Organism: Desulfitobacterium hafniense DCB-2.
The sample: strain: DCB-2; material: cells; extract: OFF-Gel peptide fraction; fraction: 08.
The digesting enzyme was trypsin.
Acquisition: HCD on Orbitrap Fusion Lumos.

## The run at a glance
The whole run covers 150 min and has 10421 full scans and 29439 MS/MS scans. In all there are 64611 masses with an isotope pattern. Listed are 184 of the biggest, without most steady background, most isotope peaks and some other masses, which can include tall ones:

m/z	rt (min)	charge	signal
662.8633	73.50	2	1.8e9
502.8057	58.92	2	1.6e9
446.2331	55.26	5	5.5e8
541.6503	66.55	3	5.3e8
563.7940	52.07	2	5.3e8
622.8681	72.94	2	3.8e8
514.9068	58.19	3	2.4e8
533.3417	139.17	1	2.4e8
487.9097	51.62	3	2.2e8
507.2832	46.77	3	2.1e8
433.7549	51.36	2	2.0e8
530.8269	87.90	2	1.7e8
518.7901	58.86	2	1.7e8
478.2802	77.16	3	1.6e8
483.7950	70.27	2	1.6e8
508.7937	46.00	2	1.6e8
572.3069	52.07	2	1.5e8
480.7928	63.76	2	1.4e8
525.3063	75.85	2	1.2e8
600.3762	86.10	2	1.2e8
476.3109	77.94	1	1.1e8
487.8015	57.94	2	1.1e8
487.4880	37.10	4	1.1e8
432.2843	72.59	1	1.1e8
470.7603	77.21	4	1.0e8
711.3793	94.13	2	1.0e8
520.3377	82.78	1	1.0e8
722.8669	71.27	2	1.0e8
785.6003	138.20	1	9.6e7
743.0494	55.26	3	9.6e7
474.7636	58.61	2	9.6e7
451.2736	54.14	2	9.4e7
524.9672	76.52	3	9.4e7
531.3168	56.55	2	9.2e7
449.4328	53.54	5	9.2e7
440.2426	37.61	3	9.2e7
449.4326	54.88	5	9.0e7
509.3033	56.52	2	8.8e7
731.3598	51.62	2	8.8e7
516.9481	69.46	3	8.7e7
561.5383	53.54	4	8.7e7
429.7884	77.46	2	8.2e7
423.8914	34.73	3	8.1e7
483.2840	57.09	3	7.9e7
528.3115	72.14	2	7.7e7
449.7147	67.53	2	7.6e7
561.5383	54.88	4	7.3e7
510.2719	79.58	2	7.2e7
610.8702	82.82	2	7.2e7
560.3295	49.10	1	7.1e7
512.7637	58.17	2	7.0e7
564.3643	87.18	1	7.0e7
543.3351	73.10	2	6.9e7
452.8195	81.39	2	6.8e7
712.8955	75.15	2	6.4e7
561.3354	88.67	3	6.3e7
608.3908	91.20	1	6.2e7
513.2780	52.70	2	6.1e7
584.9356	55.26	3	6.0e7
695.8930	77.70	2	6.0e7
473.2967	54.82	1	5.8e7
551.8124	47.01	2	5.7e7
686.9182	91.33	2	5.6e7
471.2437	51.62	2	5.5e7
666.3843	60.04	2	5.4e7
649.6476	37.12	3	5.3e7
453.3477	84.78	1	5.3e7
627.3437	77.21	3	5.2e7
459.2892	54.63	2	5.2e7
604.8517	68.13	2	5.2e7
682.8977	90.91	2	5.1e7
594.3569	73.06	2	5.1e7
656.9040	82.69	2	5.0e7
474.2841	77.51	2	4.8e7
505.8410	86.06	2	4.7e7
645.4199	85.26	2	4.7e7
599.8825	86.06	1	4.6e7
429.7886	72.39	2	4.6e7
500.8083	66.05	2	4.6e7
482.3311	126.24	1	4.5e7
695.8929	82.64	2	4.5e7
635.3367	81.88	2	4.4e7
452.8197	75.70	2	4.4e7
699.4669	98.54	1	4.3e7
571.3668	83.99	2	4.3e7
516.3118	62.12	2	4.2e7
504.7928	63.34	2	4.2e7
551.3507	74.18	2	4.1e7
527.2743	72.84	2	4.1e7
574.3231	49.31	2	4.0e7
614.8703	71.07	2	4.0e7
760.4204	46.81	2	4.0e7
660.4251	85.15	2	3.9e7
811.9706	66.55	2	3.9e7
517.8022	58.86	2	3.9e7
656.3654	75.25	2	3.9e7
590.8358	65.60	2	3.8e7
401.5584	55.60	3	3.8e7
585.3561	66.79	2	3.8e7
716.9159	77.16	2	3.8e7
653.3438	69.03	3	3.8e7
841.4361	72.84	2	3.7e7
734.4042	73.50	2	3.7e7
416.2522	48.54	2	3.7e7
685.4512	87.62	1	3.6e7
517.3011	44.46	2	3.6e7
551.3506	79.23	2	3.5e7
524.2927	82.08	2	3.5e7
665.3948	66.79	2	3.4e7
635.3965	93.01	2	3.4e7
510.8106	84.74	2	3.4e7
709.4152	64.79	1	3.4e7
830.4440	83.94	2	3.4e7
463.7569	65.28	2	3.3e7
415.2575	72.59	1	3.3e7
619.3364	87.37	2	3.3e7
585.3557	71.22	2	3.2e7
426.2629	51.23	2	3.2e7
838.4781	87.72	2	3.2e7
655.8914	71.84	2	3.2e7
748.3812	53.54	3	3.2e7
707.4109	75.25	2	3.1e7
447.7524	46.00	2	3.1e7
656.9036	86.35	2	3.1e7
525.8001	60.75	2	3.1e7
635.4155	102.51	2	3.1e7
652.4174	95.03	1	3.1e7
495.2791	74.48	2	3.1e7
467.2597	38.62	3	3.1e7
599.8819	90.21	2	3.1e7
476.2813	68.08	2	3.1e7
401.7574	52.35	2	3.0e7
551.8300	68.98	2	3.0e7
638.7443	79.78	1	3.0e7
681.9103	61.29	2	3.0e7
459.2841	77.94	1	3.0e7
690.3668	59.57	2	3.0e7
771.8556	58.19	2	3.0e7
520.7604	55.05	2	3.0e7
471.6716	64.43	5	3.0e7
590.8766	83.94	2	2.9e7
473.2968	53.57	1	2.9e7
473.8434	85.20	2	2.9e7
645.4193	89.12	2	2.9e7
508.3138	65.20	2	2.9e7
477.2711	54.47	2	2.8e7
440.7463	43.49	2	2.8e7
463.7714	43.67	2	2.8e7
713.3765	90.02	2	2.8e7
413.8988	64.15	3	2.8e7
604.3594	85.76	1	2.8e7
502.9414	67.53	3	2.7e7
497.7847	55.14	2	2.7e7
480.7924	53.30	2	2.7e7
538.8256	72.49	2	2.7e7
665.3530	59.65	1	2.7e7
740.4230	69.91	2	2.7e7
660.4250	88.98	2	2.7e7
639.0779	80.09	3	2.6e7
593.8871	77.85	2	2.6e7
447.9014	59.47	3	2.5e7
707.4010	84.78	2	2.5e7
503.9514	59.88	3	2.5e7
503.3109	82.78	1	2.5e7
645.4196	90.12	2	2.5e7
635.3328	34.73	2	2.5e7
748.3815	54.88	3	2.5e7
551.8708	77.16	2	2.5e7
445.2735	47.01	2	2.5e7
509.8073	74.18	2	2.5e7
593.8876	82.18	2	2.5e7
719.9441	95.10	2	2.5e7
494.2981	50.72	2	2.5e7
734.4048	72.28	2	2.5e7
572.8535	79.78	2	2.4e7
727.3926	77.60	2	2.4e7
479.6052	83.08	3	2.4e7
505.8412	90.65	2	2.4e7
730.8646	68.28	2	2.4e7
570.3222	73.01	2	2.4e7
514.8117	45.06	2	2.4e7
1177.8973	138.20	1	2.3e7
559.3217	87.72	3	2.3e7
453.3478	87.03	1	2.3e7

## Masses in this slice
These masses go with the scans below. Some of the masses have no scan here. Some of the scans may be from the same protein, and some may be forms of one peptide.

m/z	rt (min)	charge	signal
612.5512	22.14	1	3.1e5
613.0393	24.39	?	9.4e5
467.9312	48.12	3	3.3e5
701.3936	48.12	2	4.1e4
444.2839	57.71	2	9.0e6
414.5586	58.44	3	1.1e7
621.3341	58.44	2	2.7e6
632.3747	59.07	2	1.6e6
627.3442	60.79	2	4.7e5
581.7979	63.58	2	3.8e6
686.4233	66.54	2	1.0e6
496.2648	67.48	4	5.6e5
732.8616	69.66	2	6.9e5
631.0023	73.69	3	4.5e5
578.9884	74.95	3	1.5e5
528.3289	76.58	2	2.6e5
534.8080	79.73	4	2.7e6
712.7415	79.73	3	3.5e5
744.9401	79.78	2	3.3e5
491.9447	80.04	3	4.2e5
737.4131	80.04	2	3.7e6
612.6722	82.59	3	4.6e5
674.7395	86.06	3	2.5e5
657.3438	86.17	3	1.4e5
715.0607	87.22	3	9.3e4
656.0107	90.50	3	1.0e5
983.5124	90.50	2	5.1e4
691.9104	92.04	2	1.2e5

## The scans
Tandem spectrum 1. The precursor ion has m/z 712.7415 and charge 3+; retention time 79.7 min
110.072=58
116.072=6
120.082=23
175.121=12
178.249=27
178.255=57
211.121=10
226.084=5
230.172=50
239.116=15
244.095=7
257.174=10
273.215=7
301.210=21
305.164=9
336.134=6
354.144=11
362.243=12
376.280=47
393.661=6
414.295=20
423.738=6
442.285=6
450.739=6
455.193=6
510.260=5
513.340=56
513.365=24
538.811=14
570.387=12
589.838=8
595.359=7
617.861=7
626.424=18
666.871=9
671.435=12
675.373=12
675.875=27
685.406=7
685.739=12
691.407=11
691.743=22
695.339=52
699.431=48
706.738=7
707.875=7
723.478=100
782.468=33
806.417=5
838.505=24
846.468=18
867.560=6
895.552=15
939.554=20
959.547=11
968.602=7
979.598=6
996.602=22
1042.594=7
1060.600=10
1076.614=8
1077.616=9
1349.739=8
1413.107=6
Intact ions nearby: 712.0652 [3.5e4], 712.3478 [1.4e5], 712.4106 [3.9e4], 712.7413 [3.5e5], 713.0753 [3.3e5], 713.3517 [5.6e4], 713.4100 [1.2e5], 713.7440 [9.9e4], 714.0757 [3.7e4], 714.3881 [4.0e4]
Fragment assignments: 376.28 is y1 | 513.34 is y2 | 257.17 is y2^2 | 626.42 is y3 | 723.48 is y4 | 362.24 is y4^2 | 838.51 is y5 | 939.55 is y6 | 1076.61 is y7 | 538.81 is y7^2 | 301.21 is b1 | 414.30 is b2 | 513.37 is b3 | 570.39 is b4 | 699.43 is b5 | 846.47 is b6 | 959.55 is b7 | 1060.60 is b8 | 782.47 is b6-CH4SO | 895.55 is b7-CH4SO | 996.60 is b8-CH4SO | 1042.59 is b8-H2O | 1349.74 is b11-CH4SO | 273.22 is a1 | 671.44 is a5 | 691.41 is parent-CH4SO^3 | 706.74 is parent-H2O^3 | 211.12 is internal TH-CO | 239.12 is internal TH | 336.13 is internal HTD-H2O | 354.14 is internal HTD | 455.19 is internal THTD | 110.07 is imm. H | 230.17 is tag ion | 691.74 is parent-CH4SO^3 isotope | 1077.62 is y7 isotope
Rank 1: [+229.1629]-ALVGEM[+15.9949]LTHTDPLHK[+229.1629]
Conf.: near certain, 99%
Protein: ATP-dependent zinc metalloprotease FtsH (ftsH, B8FZD0)

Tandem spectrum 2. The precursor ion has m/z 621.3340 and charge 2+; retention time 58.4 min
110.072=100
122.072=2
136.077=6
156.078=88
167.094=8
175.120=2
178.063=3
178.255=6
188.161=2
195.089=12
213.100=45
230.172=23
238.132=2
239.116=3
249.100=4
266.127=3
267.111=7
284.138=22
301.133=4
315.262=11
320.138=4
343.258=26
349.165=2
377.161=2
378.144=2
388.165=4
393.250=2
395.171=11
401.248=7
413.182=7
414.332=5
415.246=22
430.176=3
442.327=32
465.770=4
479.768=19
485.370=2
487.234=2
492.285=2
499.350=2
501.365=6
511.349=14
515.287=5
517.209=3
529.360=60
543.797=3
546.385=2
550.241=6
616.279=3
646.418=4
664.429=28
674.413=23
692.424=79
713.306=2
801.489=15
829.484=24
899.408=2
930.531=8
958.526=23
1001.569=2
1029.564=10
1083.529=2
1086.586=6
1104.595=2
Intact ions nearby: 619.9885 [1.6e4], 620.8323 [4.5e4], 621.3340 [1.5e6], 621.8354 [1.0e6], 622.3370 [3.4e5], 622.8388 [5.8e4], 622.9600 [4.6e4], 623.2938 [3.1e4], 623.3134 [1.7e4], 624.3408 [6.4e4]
Fragment assignments: 156.08 is y1 | 213.10 is y2 | 284.14 is y3 | 413.18 is y4 | 550.24 is y5 | 713.31 is y6 | 899.41 is y8 | 343.26 is b1 | 442.33 is b2 | 529.36 is b3 | 692.42 is b4 | 829.48 is b5 | 415.25 is b5^2 | 958.53 is b6 | 479.77 is b6^2 | 1029.56 is b7 | 515.29 is b7^2 | 1086.59 is b8 | 543.80 is b8^2 | 195.09 is y2-H2O | 266.13 is y3-H2O | 395.17 is y4-H2O | 511.35 is b3-H2O | 674.41 is b4-H2O | 315.26 is a1 | 414.33 is a2 | 501.37 is a3 | 664.43 is a4 | 801.49 is a5 | 930.53 is a6 | 1001.57 is a7 | 239.12 is internal HE-CO | 249.10 is internal HE-H2O | 267.11 is internal HE | 301.13 is internal YH | 388.17 is internal SYH | 430.18 is internal YHE | 487.23 is internal VSYH | 517.21 is internal SYHE | 110.07 is imm. H | 136.08 is imm. Y | 230.17 is tag ion
Rank 1: [+229.1629]-LVSYHEAGH
Conf.: near certain, 99%
Protein: ATP-dependent zinc metalloprotease FtsH (ftsH, B8FZD0)

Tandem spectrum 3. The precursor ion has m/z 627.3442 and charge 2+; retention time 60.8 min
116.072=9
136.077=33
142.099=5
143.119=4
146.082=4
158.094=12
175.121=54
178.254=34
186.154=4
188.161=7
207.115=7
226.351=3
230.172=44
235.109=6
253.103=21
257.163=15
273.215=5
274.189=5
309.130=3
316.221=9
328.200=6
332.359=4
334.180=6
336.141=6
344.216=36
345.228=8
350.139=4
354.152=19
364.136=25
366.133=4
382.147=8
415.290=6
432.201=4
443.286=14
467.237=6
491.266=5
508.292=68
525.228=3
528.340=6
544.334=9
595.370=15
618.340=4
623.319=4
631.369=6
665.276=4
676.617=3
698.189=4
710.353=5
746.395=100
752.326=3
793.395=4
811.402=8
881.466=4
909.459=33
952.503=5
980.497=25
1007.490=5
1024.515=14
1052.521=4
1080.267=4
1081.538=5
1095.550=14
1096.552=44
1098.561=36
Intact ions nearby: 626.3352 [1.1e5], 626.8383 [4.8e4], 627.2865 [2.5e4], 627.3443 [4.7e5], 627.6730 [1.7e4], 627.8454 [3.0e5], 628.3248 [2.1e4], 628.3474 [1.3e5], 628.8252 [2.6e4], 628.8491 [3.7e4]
Fragment assignments: 175.12 is y1 | 274.19 is y2 | 345.23 is y3 | 508.29 is y4 | 623.32 is y5 | 710.35 is y6 | 811.40 is y7 | 344.22 is b1 | 443.29 is b2 | 544.33 is b3 | 631.37 is b4 | 746.40 is b5 | 909.46 is b6 | 980.50 is b7 | 158.09 is y1-NH3 | 257.16 is y2-NH3 | 328.20 is y3-NH3 | 491.27 is y4-NH3 | 793.40 is y7-H2O | 316.22 is a1 | 415.29 is a2 | 881.47 is a6 | 952.50 is a7 | 618.34 is parent-H2O^2 | 207.12 is internal YA-CO | 235.11 is internal YA | 334.18 is internal YAV | 350.14 is internal DYA | 366.13 is internal SDY | 136.08 is imm. Y | 230.17 is tag ion
Rank 1: [+229.1629]-NVTSDYAVR
Conf.: near certain, 99%
Protein: Extracellular solute-binding protein family 5 (Dhaf_1271, B8G1B3)

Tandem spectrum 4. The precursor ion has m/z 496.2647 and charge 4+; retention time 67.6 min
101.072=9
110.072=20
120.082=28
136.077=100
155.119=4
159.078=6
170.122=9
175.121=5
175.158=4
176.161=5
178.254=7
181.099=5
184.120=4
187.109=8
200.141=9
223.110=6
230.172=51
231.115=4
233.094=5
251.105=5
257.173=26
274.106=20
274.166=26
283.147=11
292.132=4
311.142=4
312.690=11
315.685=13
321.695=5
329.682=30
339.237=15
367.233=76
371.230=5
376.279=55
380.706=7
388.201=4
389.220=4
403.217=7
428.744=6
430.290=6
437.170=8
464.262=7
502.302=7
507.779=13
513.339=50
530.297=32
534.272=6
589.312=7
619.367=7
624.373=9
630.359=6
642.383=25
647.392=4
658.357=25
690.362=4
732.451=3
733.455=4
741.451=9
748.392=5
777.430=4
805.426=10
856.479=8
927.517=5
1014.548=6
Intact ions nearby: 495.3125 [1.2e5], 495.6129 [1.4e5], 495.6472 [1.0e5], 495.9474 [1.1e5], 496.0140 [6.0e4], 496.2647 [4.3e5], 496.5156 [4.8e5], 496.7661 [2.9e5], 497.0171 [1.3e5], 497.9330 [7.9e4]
Fragment assignments: 376.28 is y1 | 513.34 is y2 | 257.17 is y2^2 | 642.38 is y3 | 321.70 is y3^2 | 741.45 is y4 | 371.23 is y4^2 | 856.48 is y5 | 428.74 is y5^2 | 927.52 is y6 | 464.26 is y6^2 | 1014.55 is y7 | 507.78 is y7^2 | 589.31 is y8^2 | 367.23 is b1 | 184.12 is b1^2 | 530.30 is b2 | 658.36 is b3 | 329.68 is b3^2 | 805.43 is b4 | 403.22 is b4^2 | 624.37 is y3-H2O | 312.69 is y3-H2O^2 | 339.24 is a1 | 502.30 is a2 | 630.36 is a3 | 777.43 is a4 | 159.08 is internal SA | 223.11 is internal YS-CO | 233.09 is internal YS-H2O | 251.11 is internal YS | 274.11 is internal SAD | 283.15 is internal FY-CO | 292.13 is internal YQ | 311.14 is internal FY | 437.17 is internal YSAD | 101.07 is imm. Q | 110.07 is imm. H | 120.08 is imm. F | 136.08 is imm. Y | 230.17 is tag ion
Rank 1: [+229.1629]-HYQFYSADVEHK[+229.1629]
Conf.: near certain, 99%
Protein: Diguanylate cyclase/phosphodiesterase with PAS/PAC sensor(S) (Dhaf_4544, B8FWP7)

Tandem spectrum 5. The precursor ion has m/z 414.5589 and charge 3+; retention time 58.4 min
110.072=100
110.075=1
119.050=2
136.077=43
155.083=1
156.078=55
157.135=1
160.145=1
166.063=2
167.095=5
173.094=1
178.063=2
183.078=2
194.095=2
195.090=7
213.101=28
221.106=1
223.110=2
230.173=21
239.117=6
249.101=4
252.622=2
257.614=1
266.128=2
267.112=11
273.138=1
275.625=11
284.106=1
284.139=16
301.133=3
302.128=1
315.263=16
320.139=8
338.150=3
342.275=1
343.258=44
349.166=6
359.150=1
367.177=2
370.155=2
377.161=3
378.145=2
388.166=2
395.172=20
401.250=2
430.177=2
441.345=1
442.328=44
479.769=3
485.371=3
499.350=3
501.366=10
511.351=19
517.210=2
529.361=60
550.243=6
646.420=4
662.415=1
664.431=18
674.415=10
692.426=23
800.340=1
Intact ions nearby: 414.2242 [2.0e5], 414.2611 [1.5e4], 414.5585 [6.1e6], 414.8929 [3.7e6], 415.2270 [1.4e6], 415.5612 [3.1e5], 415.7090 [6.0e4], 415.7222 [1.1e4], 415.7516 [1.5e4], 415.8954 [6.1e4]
Same neutral mass as scan 2, at another charge and at about the same time. Shared peaks include scan 2's b2, b3, b4, b6^2, y1, y2, y3 and y5.
Fragment assignments: 156.08 is y1 | 213.10 is y2 | 284.14 is y3 | 550.24 is y5 | 275.63 is y5^2 | 800.34 is y7 | 343.26 is b1 | 442.33 is b2 | 529.36 is b3 | 692.43 is b4 | 479.77 is b6^2 | 195.09 is y2-H2O | 266.13 is y3-H2O | 395.17 is y4-H2O | 511.35 is b3-H2O | 674.42 is b4-H2O | 315.26 is a1 | 501.37 is a3 | 664.43 is a4 | 239.12 is internal HE-CO | 249.10 is internal HE-H2O | 267.11 is internal HE | 273.14 is internal YH-CO | 301.13 is internal YH | 320.14 is internal HEA-H2O | 338.15 is internal HEA | 370.16 is internal SYH-H2O | 388.17 is internal SYH | 430.18 is internal YHE | 517.21 is internal SYHE | 110.07 is imm. H | 136.08 is imm. Y | 230.17 is tag ion
Rank 1: [+229.1629]-LVSYHEAGH
Conf.: near certain, 99%
Protein: ATP-dependent zinc metalloprotease FtsH (ftsH, B8FZD0)

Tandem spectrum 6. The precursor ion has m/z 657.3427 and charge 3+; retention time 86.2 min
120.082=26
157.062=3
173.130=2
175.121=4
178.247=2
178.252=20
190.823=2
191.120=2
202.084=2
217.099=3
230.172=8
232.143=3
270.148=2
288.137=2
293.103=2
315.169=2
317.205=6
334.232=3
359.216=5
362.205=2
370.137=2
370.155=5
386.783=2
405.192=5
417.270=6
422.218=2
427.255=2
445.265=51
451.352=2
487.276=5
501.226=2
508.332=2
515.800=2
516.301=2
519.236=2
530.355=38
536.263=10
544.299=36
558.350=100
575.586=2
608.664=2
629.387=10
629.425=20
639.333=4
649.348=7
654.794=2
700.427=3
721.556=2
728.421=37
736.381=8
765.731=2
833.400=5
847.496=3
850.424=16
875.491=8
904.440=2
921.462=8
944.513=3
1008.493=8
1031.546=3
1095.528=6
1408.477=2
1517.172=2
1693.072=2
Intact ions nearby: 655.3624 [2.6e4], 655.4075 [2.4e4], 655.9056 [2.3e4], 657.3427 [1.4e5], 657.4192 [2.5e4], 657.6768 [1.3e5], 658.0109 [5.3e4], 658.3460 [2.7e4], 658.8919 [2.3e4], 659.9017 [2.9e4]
Fragment assignments: 175.12 is y1 | 232.14 is y2 | 422.22 is y3 | 536.26 is y4 | 649.35 is y5 | 736.38 is y6 | 850.42 is y7 | 921.46 is y8 | 1008.49 is y9 | 1095.53 is y10 | 359.22 is b1 | 487.28 is b2 | 544.30 is b3 | 728.42 is b5 | 875.49 is b6 | 405.19 is y3-NH3 | 519.24 is y4-NH3 | 833.40 is y7-NH3 | 904.44 is y8-NH3 | 944.51 is b7-H2O | 1031.55 is b8-H2O | 516.30 is a3 | 700.43 is a5 | 847.50 is a6 | 315.17 is internal NSI | 120.08 is imm. F | 230.17 is tag ion
Rank 1: [+229.1629]-EQGIAFSSANSINW[+3.9949]GR
Conf.: very likely, 90%
Protein: Threonine synthase (Dhaf_3053, B8G015)

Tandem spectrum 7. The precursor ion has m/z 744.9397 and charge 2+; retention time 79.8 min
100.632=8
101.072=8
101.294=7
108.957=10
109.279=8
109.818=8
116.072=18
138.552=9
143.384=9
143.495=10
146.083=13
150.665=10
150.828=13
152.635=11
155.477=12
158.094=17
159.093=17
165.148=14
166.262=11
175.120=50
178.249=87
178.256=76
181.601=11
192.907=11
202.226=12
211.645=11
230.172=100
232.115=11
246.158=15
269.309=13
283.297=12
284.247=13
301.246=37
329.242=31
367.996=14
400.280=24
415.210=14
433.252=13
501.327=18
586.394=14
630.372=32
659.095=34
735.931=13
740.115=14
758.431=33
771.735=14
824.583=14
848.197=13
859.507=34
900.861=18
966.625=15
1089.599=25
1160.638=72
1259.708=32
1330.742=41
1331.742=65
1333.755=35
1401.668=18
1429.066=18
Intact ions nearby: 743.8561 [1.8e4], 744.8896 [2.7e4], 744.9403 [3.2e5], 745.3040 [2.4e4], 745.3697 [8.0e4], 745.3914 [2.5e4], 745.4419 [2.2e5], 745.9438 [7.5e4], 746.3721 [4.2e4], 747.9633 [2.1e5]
Fragment assignments: 175.12 is y1 | 246.16 is y2 | 859.51 is y8 | 1089.60 is y10 | 1160.64 is y11 | 329.24 is b1 | 400.28 is b2 | 501.33 is b3 | 630.37 is b4 | 758.43 is b5 | 158.09 is y1-NH3 | 301.25 is a1 | 735.93 is parent-H2O^2 | 101.07 is imm. Q | 230.17 is tag ion
Rank 1: [+229.1629]-VATEQLSSVVAR
Conf.: very likely, 90%
Protein: Sigma54 specific transcriptional regulator, Fis family (Dhaf_1361, B8G299)

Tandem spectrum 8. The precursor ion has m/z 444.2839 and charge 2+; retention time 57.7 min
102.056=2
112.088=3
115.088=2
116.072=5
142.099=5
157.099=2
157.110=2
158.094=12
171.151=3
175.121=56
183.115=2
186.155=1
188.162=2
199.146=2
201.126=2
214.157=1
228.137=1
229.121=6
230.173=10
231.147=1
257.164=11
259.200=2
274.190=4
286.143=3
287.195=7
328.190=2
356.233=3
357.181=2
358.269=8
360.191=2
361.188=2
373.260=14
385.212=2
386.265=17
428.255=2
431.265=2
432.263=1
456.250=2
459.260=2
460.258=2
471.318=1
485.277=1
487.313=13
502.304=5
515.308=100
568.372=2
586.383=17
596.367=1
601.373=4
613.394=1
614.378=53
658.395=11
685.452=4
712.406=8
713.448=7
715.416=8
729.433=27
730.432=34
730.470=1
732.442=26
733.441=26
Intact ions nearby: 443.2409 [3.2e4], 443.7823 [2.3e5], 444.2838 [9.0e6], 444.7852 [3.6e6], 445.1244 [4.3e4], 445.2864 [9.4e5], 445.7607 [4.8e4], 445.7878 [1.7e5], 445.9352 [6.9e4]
Fragment assignments: no ion series assigned
Rank 1: no confident match

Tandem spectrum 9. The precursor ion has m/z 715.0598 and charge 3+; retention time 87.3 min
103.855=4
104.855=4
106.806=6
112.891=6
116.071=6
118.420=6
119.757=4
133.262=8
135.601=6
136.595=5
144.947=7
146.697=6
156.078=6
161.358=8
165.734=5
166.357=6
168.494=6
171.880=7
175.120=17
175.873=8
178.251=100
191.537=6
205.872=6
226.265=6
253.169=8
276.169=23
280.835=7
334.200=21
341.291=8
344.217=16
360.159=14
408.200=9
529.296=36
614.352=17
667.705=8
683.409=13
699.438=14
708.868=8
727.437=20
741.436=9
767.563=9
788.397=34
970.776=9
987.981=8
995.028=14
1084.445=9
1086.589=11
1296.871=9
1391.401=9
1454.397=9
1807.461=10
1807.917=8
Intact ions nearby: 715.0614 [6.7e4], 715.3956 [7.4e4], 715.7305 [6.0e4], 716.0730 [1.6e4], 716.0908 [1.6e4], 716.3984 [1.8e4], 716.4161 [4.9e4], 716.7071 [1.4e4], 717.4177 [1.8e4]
Fragment assignments: 175.12 is y1 | 276.17 is y2 | 788.40 is y7 | 529.30 is y9^2 | 708.87 is y12^2 | 344.22 is b1 | 614.35 is b4 | 727.44 is b5 | 1086.59 is b8 | 699.44 is a5 | 360.16 is internal PFD
Rank 1: [+229.1629]-NVNGLPFDLRPSAQETR
Conf.: very likely, 90%
Protein: Addiction module antitoxin, RelB/DinJ family (Dhaf_0577, B8FUZ7)

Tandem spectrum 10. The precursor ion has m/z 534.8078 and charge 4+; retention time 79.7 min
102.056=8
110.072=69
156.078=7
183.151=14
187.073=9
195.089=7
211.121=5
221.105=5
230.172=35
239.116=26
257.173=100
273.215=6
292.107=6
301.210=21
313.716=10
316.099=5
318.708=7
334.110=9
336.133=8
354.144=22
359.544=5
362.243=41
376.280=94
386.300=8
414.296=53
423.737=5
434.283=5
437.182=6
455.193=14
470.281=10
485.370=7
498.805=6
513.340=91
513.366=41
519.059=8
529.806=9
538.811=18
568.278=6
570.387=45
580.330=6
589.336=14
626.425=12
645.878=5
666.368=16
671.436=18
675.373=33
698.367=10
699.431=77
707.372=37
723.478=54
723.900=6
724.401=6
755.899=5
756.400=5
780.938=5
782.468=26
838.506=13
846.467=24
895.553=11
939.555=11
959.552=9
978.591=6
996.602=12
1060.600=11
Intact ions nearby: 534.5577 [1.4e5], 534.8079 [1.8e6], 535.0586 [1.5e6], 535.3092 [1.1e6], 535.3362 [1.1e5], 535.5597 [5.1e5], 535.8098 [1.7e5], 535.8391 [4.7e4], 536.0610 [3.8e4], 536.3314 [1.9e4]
Same neutral mass as scan 1, in a different charge state and at about the same time. Recurring here: scan 1's y2, y2^2, y3, y4, y4^2, y5, y6 and y7^2.
Fragment assignments: 376.28 is y1 | 513.34 is y2 | 257.17 is y2^2 | 626.43 is y3 | 313.72 is y3^2 | 723.48 is y4 | 362.24 is y4^2 | 838.51 is y5 | 939.56 is y6 | 470.28 is y6^2 | 538.81 is y7^2 | 359.54 is y7^3 | 589.34 is y8^2 | 645.88 is y9^2 | 301.21 is b1 | 414.30 is b2 | 513.37 is b3 | 570.39 is b4 | 699.43 is b5 | 846.47 is b6 | 959.55 is b7 | 1060.60 is b8 | 707.37 is b11^2 | 755.90 is b12^2 | 529.81 is y7-H2O^2 | 580.33 is y8-H2O^2 | 782.47 is b6-CH4SO | 895.55 is b7-CH4SO | 996.60 is b8-CH4SO | 698.37 is b11-H2O^2 | 273.22 is a1 | 386.30 is a2 | 485.37 is a3 | 671.44 is a5 | 187.07 is internal GE | 211.12 is internal TH-CO | 221.11 is internal TH-H2O | 239.12 is internal TH | 316.10 is internal GEM[+15.9949]-H2O | 334.11 is internal GEM[+15.9949] | 336.13 is internal HTD-H2O | 354.14 is internal HTD | 455.19 is internal THTD | 102.06 is imm. E | 110.07 is imm. H | 230.17 is tag ion | 756.40 is b12^2 isotope
Rank 1: [+229.1629]-ALVGEM[+15.9949]LTHTDPLHK[+229.1629]
Conf.: near certain, 99%
Protein: ATP-dependent zinc metalloprotease FtsH (ftsH, B8FZD0)

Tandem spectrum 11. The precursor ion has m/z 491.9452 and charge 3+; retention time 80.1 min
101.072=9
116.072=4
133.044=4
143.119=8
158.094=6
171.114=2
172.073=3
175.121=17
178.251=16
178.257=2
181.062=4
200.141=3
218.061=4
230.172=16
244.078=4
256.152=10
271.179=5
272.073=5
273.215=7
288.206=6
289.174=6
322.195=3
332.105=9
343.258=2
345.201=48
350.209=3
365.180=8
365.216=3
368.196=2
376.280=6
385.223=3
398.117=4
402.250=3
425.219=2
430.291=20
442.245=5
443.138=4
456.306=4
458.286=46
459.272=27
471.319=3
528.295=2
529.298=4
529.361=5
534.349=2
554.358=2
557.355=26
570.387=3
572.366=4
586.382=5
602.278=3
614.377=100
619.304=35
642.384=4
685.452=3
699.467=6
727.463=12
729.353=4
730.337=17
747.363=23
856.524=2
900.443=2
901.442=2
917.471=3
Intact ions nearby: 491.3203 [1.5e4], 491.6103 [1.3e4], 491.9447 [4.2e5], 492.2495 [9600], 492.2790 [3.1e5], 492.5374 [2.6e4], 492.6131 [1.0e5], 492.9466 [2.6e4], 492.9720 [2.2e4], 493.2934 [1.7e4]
Fragment assignments: 175.12 is y1 | 288.21 is y2 | 402.25 is y3 | 459.27 is y4 | 619.30 is y5 | 747.36 is y6 | 917.47 is y8 | 345.20 is b1 | 458.29 is b2 | 557.36 is b3 | 614.38 is b4 | 727.46 is b5 | 158.09 is y1-NH3 | 271.18 is y2-NH3 | 385.22 is y3-NH3 | 442.25 is y4-NH3 | 602.28 is y5-NH3 | 730.34 is y6-NH3 | 900.44 is y8-NH3 | 430.29 is a2 | 529.36 is a3 | 586.38 is a4 | 699.47 is a5 | 143.12 is internal GI-CO | 171.11 is internal GI | 172.07 is internal GN | 218.06 is internal C[+57.0215]G | 332.11 is internal C[+57.0215]GN | 101.07 is imm. Q | 133.04 is imm. C(cam) | 230.17 is tag ion
Rank 1: [+229.1629]-DIVGIQC[+57.0215]GNLR
Conf.: near certain, 99%
Protein: Uncharacterized protein (Dhaf_0837, B8FX14)

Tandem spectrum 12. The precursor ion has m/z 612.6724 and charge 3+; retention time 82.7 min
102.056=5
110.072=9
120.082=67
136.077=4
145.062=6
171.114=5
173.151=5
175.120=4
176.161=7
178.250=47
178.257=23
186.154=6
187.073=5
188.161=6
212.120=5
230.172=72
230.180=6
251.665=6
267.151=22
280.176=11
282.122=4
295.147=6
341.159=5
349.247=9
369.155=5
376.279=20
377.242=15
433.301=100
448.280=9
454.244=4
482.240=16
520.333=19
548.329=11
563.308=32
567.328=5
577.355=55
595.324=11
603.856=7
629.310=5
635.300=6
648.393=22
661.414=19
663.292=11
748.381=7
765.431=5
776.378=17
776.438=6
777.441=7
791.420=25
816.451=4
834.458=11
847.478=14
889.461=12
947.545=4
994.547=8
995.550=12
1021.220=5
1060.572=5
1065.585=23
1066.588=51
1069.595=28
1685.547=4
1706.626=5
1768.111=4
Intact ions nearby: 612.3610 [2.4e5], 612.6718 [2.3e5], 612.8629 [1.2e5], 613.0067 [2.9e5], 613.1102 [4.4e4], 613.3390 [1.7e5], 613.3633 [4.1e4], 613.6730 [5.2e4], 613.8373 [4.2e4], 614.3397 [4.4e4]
Fragment assignments: 376.28 is y1 | 433.30 is y2 | 520.33 is y3 | 577.36 is y4 | 648.39 is y5 | 777.44 is y6 | 834.46 is y7 | 947.55 is y8 | 295.15 is b2 | 663.29 is b6 | 776.38 is b7 | 889.46 is b8 | 251.67 is y3-H2O^2 | 280.18 is y4-H2O^2 | 816.45 is y7-H2O | 267.15 is a2 | 635.30 is a6 | 748.38 is a7 | 145.06 is internal SG | 171.11 is internal LG | 187.07 is internal GE | 282.12 is internal GSH | 369.16 is internal SGSH | 102.06 is imm. E | 110.07 is imm. H | 120.08 is imm. F | 230.17 is tag ion
Rank 1: FFSGSHLILGEAGSGK[+229.1629]
Conf.: near certain, 99%
Protein: Uncharacterized protein (Dhaf_0837, B8FX14)

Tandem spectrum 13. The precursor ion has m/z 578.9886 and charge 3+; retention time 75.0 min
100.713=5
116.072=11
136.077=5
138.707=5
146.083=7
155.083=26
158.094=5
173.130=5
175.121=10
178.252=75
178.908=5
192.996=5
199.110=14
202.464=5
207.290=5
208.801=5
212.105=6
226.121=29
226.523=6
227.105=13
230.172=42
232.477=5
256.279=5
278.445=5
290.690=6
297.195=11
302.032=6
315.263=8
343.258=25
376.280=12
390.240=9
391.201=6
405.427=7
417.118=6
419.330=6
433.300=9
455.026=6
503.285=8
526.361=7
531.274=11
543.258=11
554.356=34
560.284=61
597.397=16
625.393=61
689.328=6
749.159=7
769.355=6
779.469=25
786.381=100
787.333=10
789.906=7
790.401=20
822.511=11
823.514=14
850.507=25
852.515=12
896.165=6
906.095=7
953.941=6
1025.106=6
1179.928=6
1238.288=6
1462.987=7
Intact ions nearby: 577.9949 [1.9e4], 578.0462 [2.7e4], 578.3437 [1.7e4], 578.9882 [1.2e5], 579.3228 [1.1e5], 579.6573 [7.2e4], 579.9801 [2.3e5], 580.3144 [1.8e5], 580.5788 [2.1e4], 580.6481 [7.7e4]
Fragment assignments: 175.12 is y1 | 560.28 is y5 | 689.33 is y6 | 786.38 is y7 | 343.26 is b1 | 554.36 is b3 | 625.39 is b4 | 779.47 is b6 | 850.51 is b7 | 158.09 is y1-NH3 | 543.26 is y5-NH3 | 769.36 is y7-NH3 | 315.26 is a1 | 526.36 is a3 | 597.40 is a4 | 822.51 is a7 | 155.08 is internal PG | 199.11 is internal PE-CO | 212.11 is internal PN | 226.12 is internal APG | 227.11 is internal PE | 230.17 is tag ion
Rank 1: [+229.1629]-LPNAPGAVPEPNSSR
Conf.: near certain, 99%
Protein: Sigma54 specific transcriptional regulator, Fis family (Dhaf_1361, B8G299)

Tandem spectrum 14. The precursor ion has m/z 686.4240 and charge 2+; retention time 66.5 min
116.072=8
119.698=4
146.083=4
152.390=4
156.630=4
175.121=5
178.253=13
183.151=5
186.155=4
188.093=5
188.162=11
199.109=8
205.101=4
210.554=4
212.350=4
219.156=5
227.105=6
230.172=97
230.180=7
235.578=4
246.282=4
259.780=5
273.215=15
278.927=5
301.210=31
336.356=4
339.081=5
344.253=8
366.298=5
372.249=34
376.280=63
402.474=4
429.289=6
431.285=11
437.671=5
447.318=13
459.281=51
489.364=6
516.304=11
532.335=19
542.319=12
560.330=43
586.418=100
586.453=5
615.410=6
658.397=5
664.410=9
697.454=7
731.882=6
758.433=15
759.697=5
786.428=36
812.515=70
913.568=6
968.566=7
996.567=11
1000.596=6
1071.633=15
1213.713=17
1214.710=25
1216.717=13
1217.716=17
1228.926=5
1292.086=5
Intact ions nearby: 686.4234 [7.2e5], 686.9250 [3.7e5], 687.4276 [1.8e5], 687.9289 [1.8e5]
Fragment assignments: 376.28 is y1 | 489.36 is y2 | 586.42 is y3 | 812.52 is y5 | 913.57 is y6 | 1000.60 is y7 | 1071.63 is y8 | 301.21 is b1 | 372.25 is b2 | 459.28 is b3 | 560.33 is b4 | 786.43 is b6 | 996.57 is b8 | 697.45 is y4-H2O | 542.32 is b4-H2O | 273.22 is a1 | 344.25 is a2 | 431.29 is a3 | 532.34 is a4 | 758.43 is a6 | 968.57 is a8 | 199.11 is internal TP | 227.11 is internal PE | 230.17 is tag ion
Rank 1: [+229.1629]-AASTPEPIK[+229.1629]
Conf.: near certain, 99%
Protein: Uncharacterized protein (Dhaf_3720, B8FRH6)

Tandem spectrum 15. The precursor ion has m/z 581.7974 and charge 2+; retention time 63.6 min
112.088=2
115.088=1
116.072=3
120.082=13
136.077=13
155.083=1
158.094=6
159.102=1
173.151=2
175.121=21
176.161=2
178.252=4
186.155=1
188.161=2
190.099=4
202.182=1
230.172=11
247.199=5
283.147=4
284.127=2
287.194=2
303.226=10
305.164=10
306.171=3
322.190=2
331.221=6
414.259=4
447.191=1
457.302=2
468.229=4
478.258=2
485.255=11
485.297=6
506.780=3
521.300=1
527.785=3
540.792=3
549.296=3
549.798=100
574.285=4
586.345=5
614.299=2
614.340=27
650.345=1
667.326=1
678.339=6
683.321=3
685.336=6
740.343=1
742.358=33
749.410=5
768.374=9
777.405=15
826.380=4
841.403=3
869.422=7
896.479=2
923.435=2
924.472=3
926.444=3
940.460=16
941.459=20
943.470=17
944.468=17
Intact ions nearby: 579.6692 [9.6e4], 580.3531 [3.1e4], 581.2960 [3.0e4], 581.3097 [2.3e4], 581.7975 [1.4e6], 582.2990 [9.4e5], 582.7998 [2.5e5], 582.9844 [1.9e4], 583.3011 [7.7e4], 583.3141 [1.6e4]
Fragment assignments: 175.12 is y1 | 322.19 is y2 | 485.26 is y3 | 685.34 is y5 | 331.22 is b1 | 478.26 is b2 | 678.34 is b4 | 841.40 is b5 | 158.09 is y1-NH3 | 305.16 is y2-NH3 | 468.23 is y3-NH3 | 667.33 is y5-H2O | 768.37 is y6-CH4SO | 414.26 is b2-CH4SO | 614.34 is b4-CH4SO | 777.41 is b5-CH4SO | 924.47 is b6-CH4SO | 303.23 is a1 | 650.35 is a4 | 549.80 is parent-CH4SO^2 | 112.09 is imm. R-NH3 | 120.08 is imm. F | 136.08 is imm. Y | 230.17 is tag ion
Rank 1: [+229.1629]-TM[+15.9949]EAYFR
Conf.: toss-up, 50%
Could also be: [+229.1629]-TM[+15.9949]EYAFR, long shot, 25%
The order of two neighbouring residues is in doubt.

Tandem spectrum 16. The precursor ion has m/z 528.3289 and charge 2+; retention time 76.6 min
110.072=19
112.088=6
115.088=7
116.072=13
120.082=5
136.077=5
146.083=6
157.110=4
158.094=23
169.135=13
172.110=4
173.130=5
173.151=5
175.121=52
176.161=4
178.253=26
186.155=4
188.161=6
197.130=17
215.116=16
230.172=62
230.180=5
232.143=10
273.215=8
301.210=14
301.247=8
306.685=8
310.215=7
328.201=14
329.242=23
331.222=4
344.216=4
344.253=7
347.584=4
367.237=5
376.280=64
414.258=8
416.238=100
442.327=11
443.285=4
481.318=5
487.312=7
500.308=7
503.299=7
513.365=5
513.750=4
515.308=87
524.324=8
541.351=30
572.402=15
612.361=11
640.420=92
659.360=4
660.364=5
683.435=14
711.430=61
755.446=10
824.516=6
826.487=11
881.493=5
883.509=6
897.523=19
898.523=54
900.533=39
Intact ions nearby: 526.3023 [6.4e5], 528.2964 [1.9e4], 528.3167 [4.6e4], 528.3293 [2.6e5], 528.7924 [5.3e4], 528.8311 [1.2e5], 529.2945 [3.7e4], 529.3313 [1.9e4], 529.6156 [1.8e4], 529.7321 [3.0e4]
Fragment assignments: 175.12 is y1 | 232.14 is y2 | 541.35 is y5 | 640.42 is y6 | 755.45 is y7 | 301.21 is b1 | 416.24 is b2 | 515.31 is b3 | 612.36 is b4 | 711.43 is b5 | 824.52 is b6 | 157.11 is y1-H2O | 158.09 is y1-NH3 | 215.12 is y2-NH3 | 328.20 is y3-NH3 | 524.32 is y5-NH3 | 273.22 is a1 | 487.31 is a3 | 683.44 is a5 | 169.14 is internal VP-CO | 197.13 is internal VP | 310.22 is internal PVL | 367.24 is internal PVLG | 112.09 is imm. R-NH3 | 230.17 is tag ion
Rank 1: [+229.1629]-ADVPVLGR
Conf.: near certain, 99%
Protein: Phage protein (Dhaf_1414, B8FNU5)

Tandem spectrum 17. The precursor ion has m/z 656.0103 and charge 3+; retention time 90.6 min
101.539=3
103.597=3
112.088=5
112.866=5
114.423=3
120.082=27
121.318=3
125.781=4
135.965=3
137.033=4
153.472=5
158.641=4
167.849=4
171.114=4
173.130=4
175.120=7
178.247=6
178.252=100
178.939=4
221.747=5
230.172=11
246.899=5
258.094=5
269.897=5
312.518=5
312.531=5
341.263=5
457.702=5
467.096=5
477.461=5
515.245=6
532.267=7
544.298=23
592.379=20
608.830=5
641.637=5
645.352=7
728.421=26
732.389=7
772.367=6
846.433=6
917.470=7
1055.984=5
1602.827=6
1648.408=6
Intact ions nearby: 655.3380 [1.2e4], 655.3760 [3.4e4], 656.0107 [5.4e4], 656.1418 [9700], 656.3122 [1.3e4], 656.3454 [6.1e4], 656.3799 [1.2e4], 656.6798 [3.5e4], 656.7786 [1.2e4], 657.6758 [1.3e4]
Relative to scan 6, this peptide measures about 4.00 Da lighter. Recurring here: that scan's b3, b5 and y1. Moved by the same mass: scan 6's y4 to 532.27, y5 to 645.35, y6 to 732.39, y7 to 846.43, y8 to 917.47.
Fragment assignments: 175.12 is y1 | 532.27 is y4 | 645.35 is y5 | 732.39 is y6 | 846.43 is y7 | 917.47 is y8 | 544.30 is b3 | 728.42 is b5 | 515.25 is y4-NH3 | 112.09 is imm. R-NH3 | 120.08 is imm. F | 230.17 is tag ion
Rank 1: [+229.1629]-EQGIAFSSANSINWGR
Conf.: near certain, 99%
Protein: Threonine synthase (Dhaf_3053, B8G015)

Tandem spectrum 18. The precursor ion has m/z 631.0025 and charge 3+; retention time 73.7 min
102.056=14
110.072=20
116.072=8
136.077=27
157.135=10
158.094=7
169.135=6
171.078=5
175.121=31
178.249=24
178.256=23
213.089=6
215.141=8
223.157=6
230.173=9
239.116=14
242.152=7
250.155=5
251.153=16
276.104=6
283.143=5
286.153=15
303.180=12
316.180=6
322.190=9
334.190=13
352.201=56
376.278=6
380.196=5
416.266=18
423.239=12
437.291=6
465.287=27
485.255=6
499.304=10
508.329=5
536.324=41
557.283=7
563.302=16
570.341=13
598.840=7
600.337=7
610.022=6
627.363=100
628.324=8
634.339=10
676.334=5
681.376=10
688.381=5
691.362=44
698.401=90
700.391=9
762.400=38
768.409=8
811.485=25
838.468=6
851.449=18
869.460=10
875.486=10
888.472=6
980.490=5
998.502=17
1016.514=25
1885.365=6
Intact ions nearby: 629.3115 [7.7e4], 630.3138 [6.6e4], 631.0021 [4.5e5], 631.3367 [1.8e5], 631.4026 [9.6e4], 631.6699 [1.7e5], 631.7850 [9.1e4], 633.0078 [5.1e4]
Fragment assignments: 175.12 is y1 | 303.18 is y2 | 416.27 is y3 | 563.30 is y4 | 634.34 is y5 | 691.36 is y6 | 762.40 is y7 | 875.49 is y8 | 215.14 is b2 | 352.20 is b3 | 465.29 is b4 | 536.32 is b5 | 1016.51 is b9 | 158.09 is y1-NH3 | 286.15 is y2-NH3 | 499.30 is y4-CH4SO | 570.34 is y5-CH4SO | 627.36 is y6-CH4SO | 698.40 is y7-CH4SO | 811.49 is y8-CH4SO | 334.19 is b3-H2O | 681.38 is b6-H2O | 768.41 is b7-H2O | 869.46 is b8-H2O | 998.50 is b9-H2O | 437.29 is a4 | 508.33 is a5 | 223.16 is internal HL-CO | 239.12 is internal TH | 242.15 is internal LQ | 251.15 is internal HL | 276.10 is internal GAM[+15.9949] | 322.19 is internal HLA | 423.24 is internal THLA | 485.26 is internal HLAY | 102.06 is imm. E | 110.07 is imm. H | 136.08 is imm. Y
Rank 1: LTHLAYSTEIAGAM[+15.9949]LQR
Conf.: near certain, 99%
Protein: Band 7 protein (Dhaf_0786, B8FWW4)

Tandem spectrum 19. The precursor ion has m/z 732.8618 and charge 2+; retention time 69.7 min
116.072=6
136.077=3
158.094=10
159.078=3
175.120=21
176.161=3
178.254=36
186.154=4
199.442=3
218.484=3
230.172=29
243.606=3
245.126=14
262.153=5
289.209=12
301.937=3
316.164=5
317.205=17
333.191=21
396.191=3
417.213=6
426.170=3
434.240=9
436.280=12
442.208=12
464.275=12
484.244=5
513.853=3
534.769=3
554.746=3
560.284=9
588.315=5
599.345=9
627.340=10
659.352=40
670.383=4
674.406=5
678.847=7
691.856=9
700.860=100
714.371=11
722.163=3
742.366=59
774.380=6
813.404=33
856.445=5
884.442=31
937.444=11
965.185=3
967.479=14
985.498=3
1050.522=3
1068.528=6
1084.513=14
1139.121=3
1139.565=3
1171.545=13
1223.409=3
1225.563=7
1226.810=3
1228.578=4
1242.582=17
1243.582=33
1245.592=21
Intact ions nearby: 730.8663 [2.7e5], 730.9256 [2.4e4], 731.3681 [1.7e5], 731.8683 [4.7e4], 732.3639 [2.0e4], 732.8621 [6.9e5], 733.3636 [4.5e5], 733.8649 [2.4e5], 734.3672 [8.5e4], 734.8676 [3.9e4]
Fragment assignments: 175.12 is y1 | 262.15 is y2 | 333.19 is y3 | 434.24 is y4 | 317.21 is b1 | 464.28 is b2 | 627.34 is b3 | 742.37 is b4 | 813.40 is b5 | 884.44 is b6 | 158.09 is y1-NH3 | 245.13 is y2-NH3 | 316.16 is y3-NH3 | 417.21 is y4-NH3 | 588.32 is y6-CH4SO | 659.35 is y7-CH4SO | 774.38 is y8-CH4SO | 937.44 is y9-CH4SO | 1084.51 is y10-CH4SO | 967.48 is b7-CH4SO | 1068.53 is b8-CH4SO | 1139.57 is b9-CH4SO | 289.21 is a1 | 436.28 is a2 | 599.35 is a3 | 714.37 is a4 | 856.45 is a6 | 700.86 is parent-CH4SO^2 | 426.17 is internal FYD | 136.08 is imm. Y | 230.17 is tag ion
Rank 1: [+229.1629]-SFYDAAM[+15.9949]TASR
Conf.: near certain, 99%
Protein: cysteine desulfurase (Dhaf_3910, B8FSD7)

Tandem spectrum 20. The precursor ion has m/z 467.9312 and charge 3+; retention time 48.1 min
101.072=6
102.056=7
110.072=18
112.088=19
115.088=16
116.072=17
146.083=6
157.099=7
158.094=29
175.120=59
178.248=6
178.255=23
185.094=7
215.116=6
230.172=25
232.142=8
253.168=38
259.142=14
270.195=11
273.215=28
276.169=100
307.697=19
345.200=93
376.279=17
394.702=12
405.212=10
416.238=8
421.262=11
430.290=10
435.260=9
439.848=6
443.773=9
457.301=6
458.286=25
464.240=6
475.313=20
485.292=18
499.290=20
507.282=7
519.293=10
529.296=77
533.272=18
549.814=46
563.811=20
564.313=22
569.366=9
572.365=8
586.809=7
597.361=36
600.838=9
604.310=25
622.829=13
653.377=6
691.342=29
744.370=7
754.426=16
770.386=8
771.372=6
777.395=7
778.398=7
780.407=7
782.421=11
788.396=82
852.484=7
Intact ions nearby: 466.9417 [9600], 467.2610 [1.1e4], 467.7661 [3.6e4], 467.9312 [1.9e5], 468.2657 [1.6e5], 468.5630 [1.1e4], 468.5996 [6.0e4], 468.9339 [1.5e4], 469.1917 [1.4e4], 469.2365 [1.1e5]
Against scan 9, the neutral mass is about 741.39 Da lighter. The peaks in common include that scan's y1, y2, y7 and y9^2. Shifted by that mass: that scan's b8 to 345.20 (b1 here).
Fragment assignments: 175.12 is y1 | 276.17 is y2 | 405.21 is y3 | 533.27 is y4 | 604.31 is y5 | 691.34 is y6 | 788.40 is y7 | 394.70 is y7^2 | 529.30 is y9^2 | 345.20 is b1 | 458.29 is b2 | 307.70 is b3^2 | 435.26 is b6^2 | 499.29 is b7^2 | 563.81 is b8^2 | 158.09 is y1-NH3 | 259.14 is y2-NH3 | 770.39 is y7-H2O | 771.37 is y7-NH3 | 464.24 is y8-NH3^2 | 597.36 is b3-NH3 | 852.48 is b6-NH3 | 430.29 is a2 | 157.10 is internal PS-CO | 185.09 is internal PS | 270.20 is internal LR | 101.07 is imm. Q | 102.06 is imm. E | 112.09 is imm. R-NH3 | 230.17 is tag ion | 564.31 is b8^2 isotope
Rank 1: [+229.1629]-DLRPSAQETR
Conf.: near certain, 99%
Protein: Addiction module antitoxin, RelB/DinJ family (Dhaf_0577, B8FUZ7)

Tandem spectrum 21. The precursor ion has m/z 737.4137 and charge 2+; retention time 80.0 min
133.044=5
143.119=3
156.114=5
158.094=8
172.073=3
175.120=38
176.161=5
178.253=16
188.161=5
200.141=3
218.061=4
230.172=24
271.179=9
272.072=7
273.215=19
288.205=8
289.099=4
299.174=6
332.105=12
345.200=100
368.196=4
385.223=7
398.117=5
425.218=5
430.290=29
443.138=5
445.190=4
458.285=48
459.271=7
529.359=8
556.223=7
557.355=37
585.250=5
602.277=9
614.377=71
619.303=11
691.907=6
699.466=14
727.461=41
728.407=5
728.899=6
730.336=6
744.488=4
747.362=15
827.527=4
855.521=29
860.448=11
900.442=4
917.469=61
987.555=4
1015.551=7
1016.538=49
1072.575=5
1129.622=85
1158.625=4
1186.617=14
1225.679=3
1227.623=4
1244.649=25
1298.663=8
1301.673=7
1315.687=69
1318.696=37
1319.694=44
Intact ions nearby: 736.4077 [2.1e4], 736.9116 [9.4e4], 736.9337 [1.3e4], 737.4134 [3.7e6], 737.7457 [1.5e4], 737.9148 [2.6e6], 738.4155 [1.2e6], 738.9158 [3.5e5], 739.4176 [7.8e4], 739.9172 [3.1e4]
Same neutral mass as scan 11, at another charge and at about the same time. Shared peaks include that scan's b4, b5, y1, y2, y4, y5, y6 and y8.
Fragment assignments: 175.12 is y1 | 288.21 is y2 | 459.27 is y4 | 619.30 is y5 | 747.36 is y6 | 860.45 is y7 | 917.47 is y8 | 1016.54 is y9 | 1129.62 is y10 | 345.20 is b1 | 458.29 is b2 | 557.36 is b3 | 614.38 is b4 | 727.46 is b5 | 855.52 is b6 | 1015.55 is b7 | 1072.58 is b8 | 1186.62 is b9 | 158.09 is y1-NH3 | 271.18 is y2-NH3 | 385.22 is y3-NH3 | 602.28 is y5-NH3 | 730.34 is y6-NH3 | 900.44 is y8-NH3 | 430.29 is a2 | 529.36 is a3 | 699.47 is a5 | 827.53 is a6 | 987.56 is a7 | 1158.63 is a9 | 728.41 is parent-H2O^2 | 728.90 is parent-NH3^2 | 172.07 is internal GN | 218.06 is internal C[+57.0215]G | 289.10 is internal QC[+57.0215] | 299.17 is internal GIQ | 332.11 is internal C[+57.0215]GN | 445.19 is internal C[+57.0215]GNL | 133.04 is imm. C(cam) | 230.17 is tag ion
Rank 1: [+229.1629]-DIVGIQC[+57.0215]GNLR
Conf.: near certain, 99%
Protein: Uncharacterized protein (Dhaf_0837, B8FX14)

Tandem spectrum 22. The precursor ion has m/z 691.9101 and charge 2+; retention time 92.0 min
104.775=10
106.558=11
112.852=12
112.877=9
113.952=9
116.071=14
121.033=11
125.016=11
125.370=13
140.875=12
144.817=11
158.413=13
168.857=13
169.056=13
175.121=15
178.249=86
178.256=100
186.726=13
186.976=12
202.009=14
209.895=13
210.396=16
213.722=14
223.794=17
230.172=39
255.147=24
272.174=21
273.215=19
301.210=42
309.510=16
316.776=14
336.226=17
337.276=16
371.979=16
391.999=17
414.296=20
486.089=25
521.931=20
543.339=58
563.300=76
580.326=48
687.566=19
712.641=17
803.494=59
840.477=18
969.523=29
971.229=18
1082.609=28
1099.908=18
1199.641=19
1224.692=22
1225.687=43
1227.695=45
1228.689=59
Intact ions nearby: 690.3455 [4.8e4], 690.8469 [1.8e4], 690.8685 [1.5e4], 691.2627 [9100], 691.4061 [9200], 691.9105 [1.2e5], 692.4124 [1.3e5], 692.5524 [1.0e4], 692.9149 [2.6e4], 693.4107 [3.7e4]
Fragment assignments: 175.12 is y1 | 272.17 is y2 | 580.33 is y5 | 840.48 is y7 | 969.52 is y8 | 1082.61 is y9 | 301.21 is b1 | 414.30 is b2 | 543.34 is b3 | 803.49 is b5 | 255.15 is y2-NH3 | 563.30 is y5-NH3 | 273.22 is a1 | 230.17 is tag ion
Rank 1: [+229.1629]-AIEFLPPNPR
Conf.: near certain, 99%
Protein: Lysine 2,3-aminomutase YodO family protein (Dhaf_1337, B8G275)

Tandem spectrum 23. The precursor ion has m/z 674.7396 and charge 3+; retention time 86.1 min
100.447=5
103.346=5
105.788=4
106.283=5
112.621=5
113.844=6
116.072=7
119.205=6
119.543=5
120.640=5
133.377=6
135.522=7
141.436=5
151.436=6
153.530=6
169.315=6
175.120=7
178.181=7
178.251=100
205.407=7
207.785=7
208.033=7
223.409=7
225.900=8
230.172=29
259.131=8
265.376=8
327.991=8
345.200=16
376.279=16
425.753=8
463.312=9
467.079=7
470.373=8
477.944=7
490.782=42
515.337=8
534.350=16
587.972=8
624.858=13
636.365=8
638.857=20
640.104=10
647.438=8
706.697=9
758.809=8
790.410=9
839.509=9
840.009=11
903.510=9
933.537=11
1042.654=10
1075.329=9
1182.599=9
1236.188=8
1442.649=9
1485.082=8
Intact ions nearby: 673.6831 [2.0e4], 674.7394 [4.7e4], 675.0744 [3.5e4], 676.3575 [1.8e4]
Fragment assignments: 376.28 is y1 | 463.31 is y2 | 534.35 is y3 | 647.44 is y4 | 1042.65 is y8 | 839.51 is y11^2 | 345.20 is b1 | 490.78 is b4^2 | 638.86 is b7^2 | 636.37 is internal YK[+229.1629]D | 230.17 is tag ion | 840.01 is y11^2 isotope
Rank 1: [+229.1629]-N[+0.9840]YK[+229.1629]DPAQVLASK[+229.1629]
Conf.: near certain, 99%
Protein: Uncharacterized protein (Dhaf_3720, B8FRH6)

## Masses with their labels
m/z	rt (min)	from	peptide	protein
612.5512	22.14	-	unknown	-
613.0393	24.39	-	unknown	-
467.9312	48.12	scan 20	[+229.1629]-DLRPSAQETR	Addiction module antitoxin, RelB/DinJ family (B8FUZ7)
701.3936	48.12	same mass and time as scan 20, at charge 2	[+229.1629]-DLRPSAQETR	Addiction module antitoxin, RelB/DinJ family (B8FUZ7)
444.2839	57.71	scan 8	unknown	-
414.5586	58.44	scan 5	[+229.1629]-LVSYHEAGH	ftsH
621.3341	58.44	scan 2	[+229.1629]-LVSYHEAGH	ftsH
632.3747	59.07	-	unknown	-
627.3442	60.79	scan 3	[+229.1629]-NVTSDYAVR	Extracellular solute-binding protein family 5 (B8G1B3)
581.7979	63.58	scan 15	[+229.1629]-TM[+15.9949]EAYFR (uncertain)	-
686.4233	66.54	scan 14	[+229.1629]-AASTPEPIK[+229.1629]	Uncharacterized protein (B8FRH6)
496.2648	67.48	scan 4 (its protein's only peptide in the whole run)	[+229.1629]-HYQFYSADVEHK[+229.1629]	Diguanylate cyclase/phosphodiesterase with PAS/PAC sensor(S) (B8FWP7) (rests on one peptide)
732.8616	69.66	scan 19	[+229.1629]-SFYDAAM[+15.9949]TASR	cysteine desulfurase (B8FSD7)
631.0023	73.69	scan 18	LTHLAYSTEIAGAM[+15.9949]LQR	Band 7 protein (B8FWW4)
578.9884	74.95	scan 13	[+229.1629]-LPNAPGAVPEPNSSR	Sigma54 specific transcriptional regulator, Fis family (B8G299)
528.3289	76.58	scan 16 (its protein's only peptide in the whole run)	[+229.1629]-ADVPVLGR	Phage protein (B8FNU5) (rests on one peptide)
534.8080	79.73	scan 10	[+229.1629]-ALVGEM[+15.9949]LTHTDPLHK[+229.1629]	ftsH
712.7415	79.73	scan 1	[+229.1629]-ALVGEM[+15.9949]LTHTDPLHK[+229.1629]	ftsH
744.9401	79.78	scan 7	[+229.1629]-VATEQLSSVVAR	Sigma54 specific transcriptional regulator, Fis family (B8G299)
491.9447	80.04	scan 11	[+229.1629]-DIVGIQC[+57.0215]GNLR	Uncharacterized protein (B8FX14)
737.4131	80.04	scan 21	[+229.1629]-DIVGIQC[+57.0215]GNLR	Uncharacterized protein (B8FX14)
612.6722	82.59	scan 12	FFSGSHLILGEAGSGK[+229.1629]	Uncharacterized protein (B8FX14)
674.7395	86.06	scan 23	[+229.1629]-N[+0.9840]YK[+229.1629]DPAQVLASK[+229.1629]	Uncharacterized protein (B8FRH6)
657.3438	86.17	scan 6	[+229.1629]-EQGIAFSSANSINW[+3.9949]GR	Threonine synthase (B8G015)
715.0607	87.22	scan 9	[+229.1629]-NVNGLPFDLRPSAQETR	Addiction module antitoxin, RelB/DinJ family (B8FUZ7)
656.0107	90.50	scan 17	[+229.1629]-EQGIAFSSANSINWGR	Threonine synthase (B8G015)
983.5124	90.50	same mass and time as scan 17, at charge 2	[+229.1629]-EQGIAFSSANSINWGR	Threonine synthase (B8G015)
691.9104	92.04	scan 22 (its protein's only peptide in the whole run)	[+229.1629]-AIEFLPPNPR	Lysine 2,3-aminomutase YodO family protein (B8G275) (rests on one peptide)

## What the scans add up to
- Scans 1, 2, 5 and 10: 2 peptides of ATP-dependent zinc metalloprotease FtsH (ftsH, B8FZD0). These scans cover residues 415-438 of its 657 residues.
- Scans 7 and 13: 2 peptides of Sigma54 specific transcriptional regulator, Fis family (Dhaf_1361, B8G299). These scans cover residues 400-426 of its 744 residues.
- Scans 9 and 20: 2 peptides of Addiction module antitoxin, RelB/DinJ family (Dhaf_0577, B8FUZ7). These scans cover residues 43-59 of its 96 residues.
- Scans 11, 12 and 21: 2 peptides of Uncharacterized protein (Dhaf_0837, B8FX14). These scans cover residues 11-26 and 195-205 of its 234 residues.
- Scans 14 and 23: 2 peptides of Uncharacterized protein (Dhaf_3720, B8FRH6). These scans cover residues 29-37 and 92-103 of its 183 residues.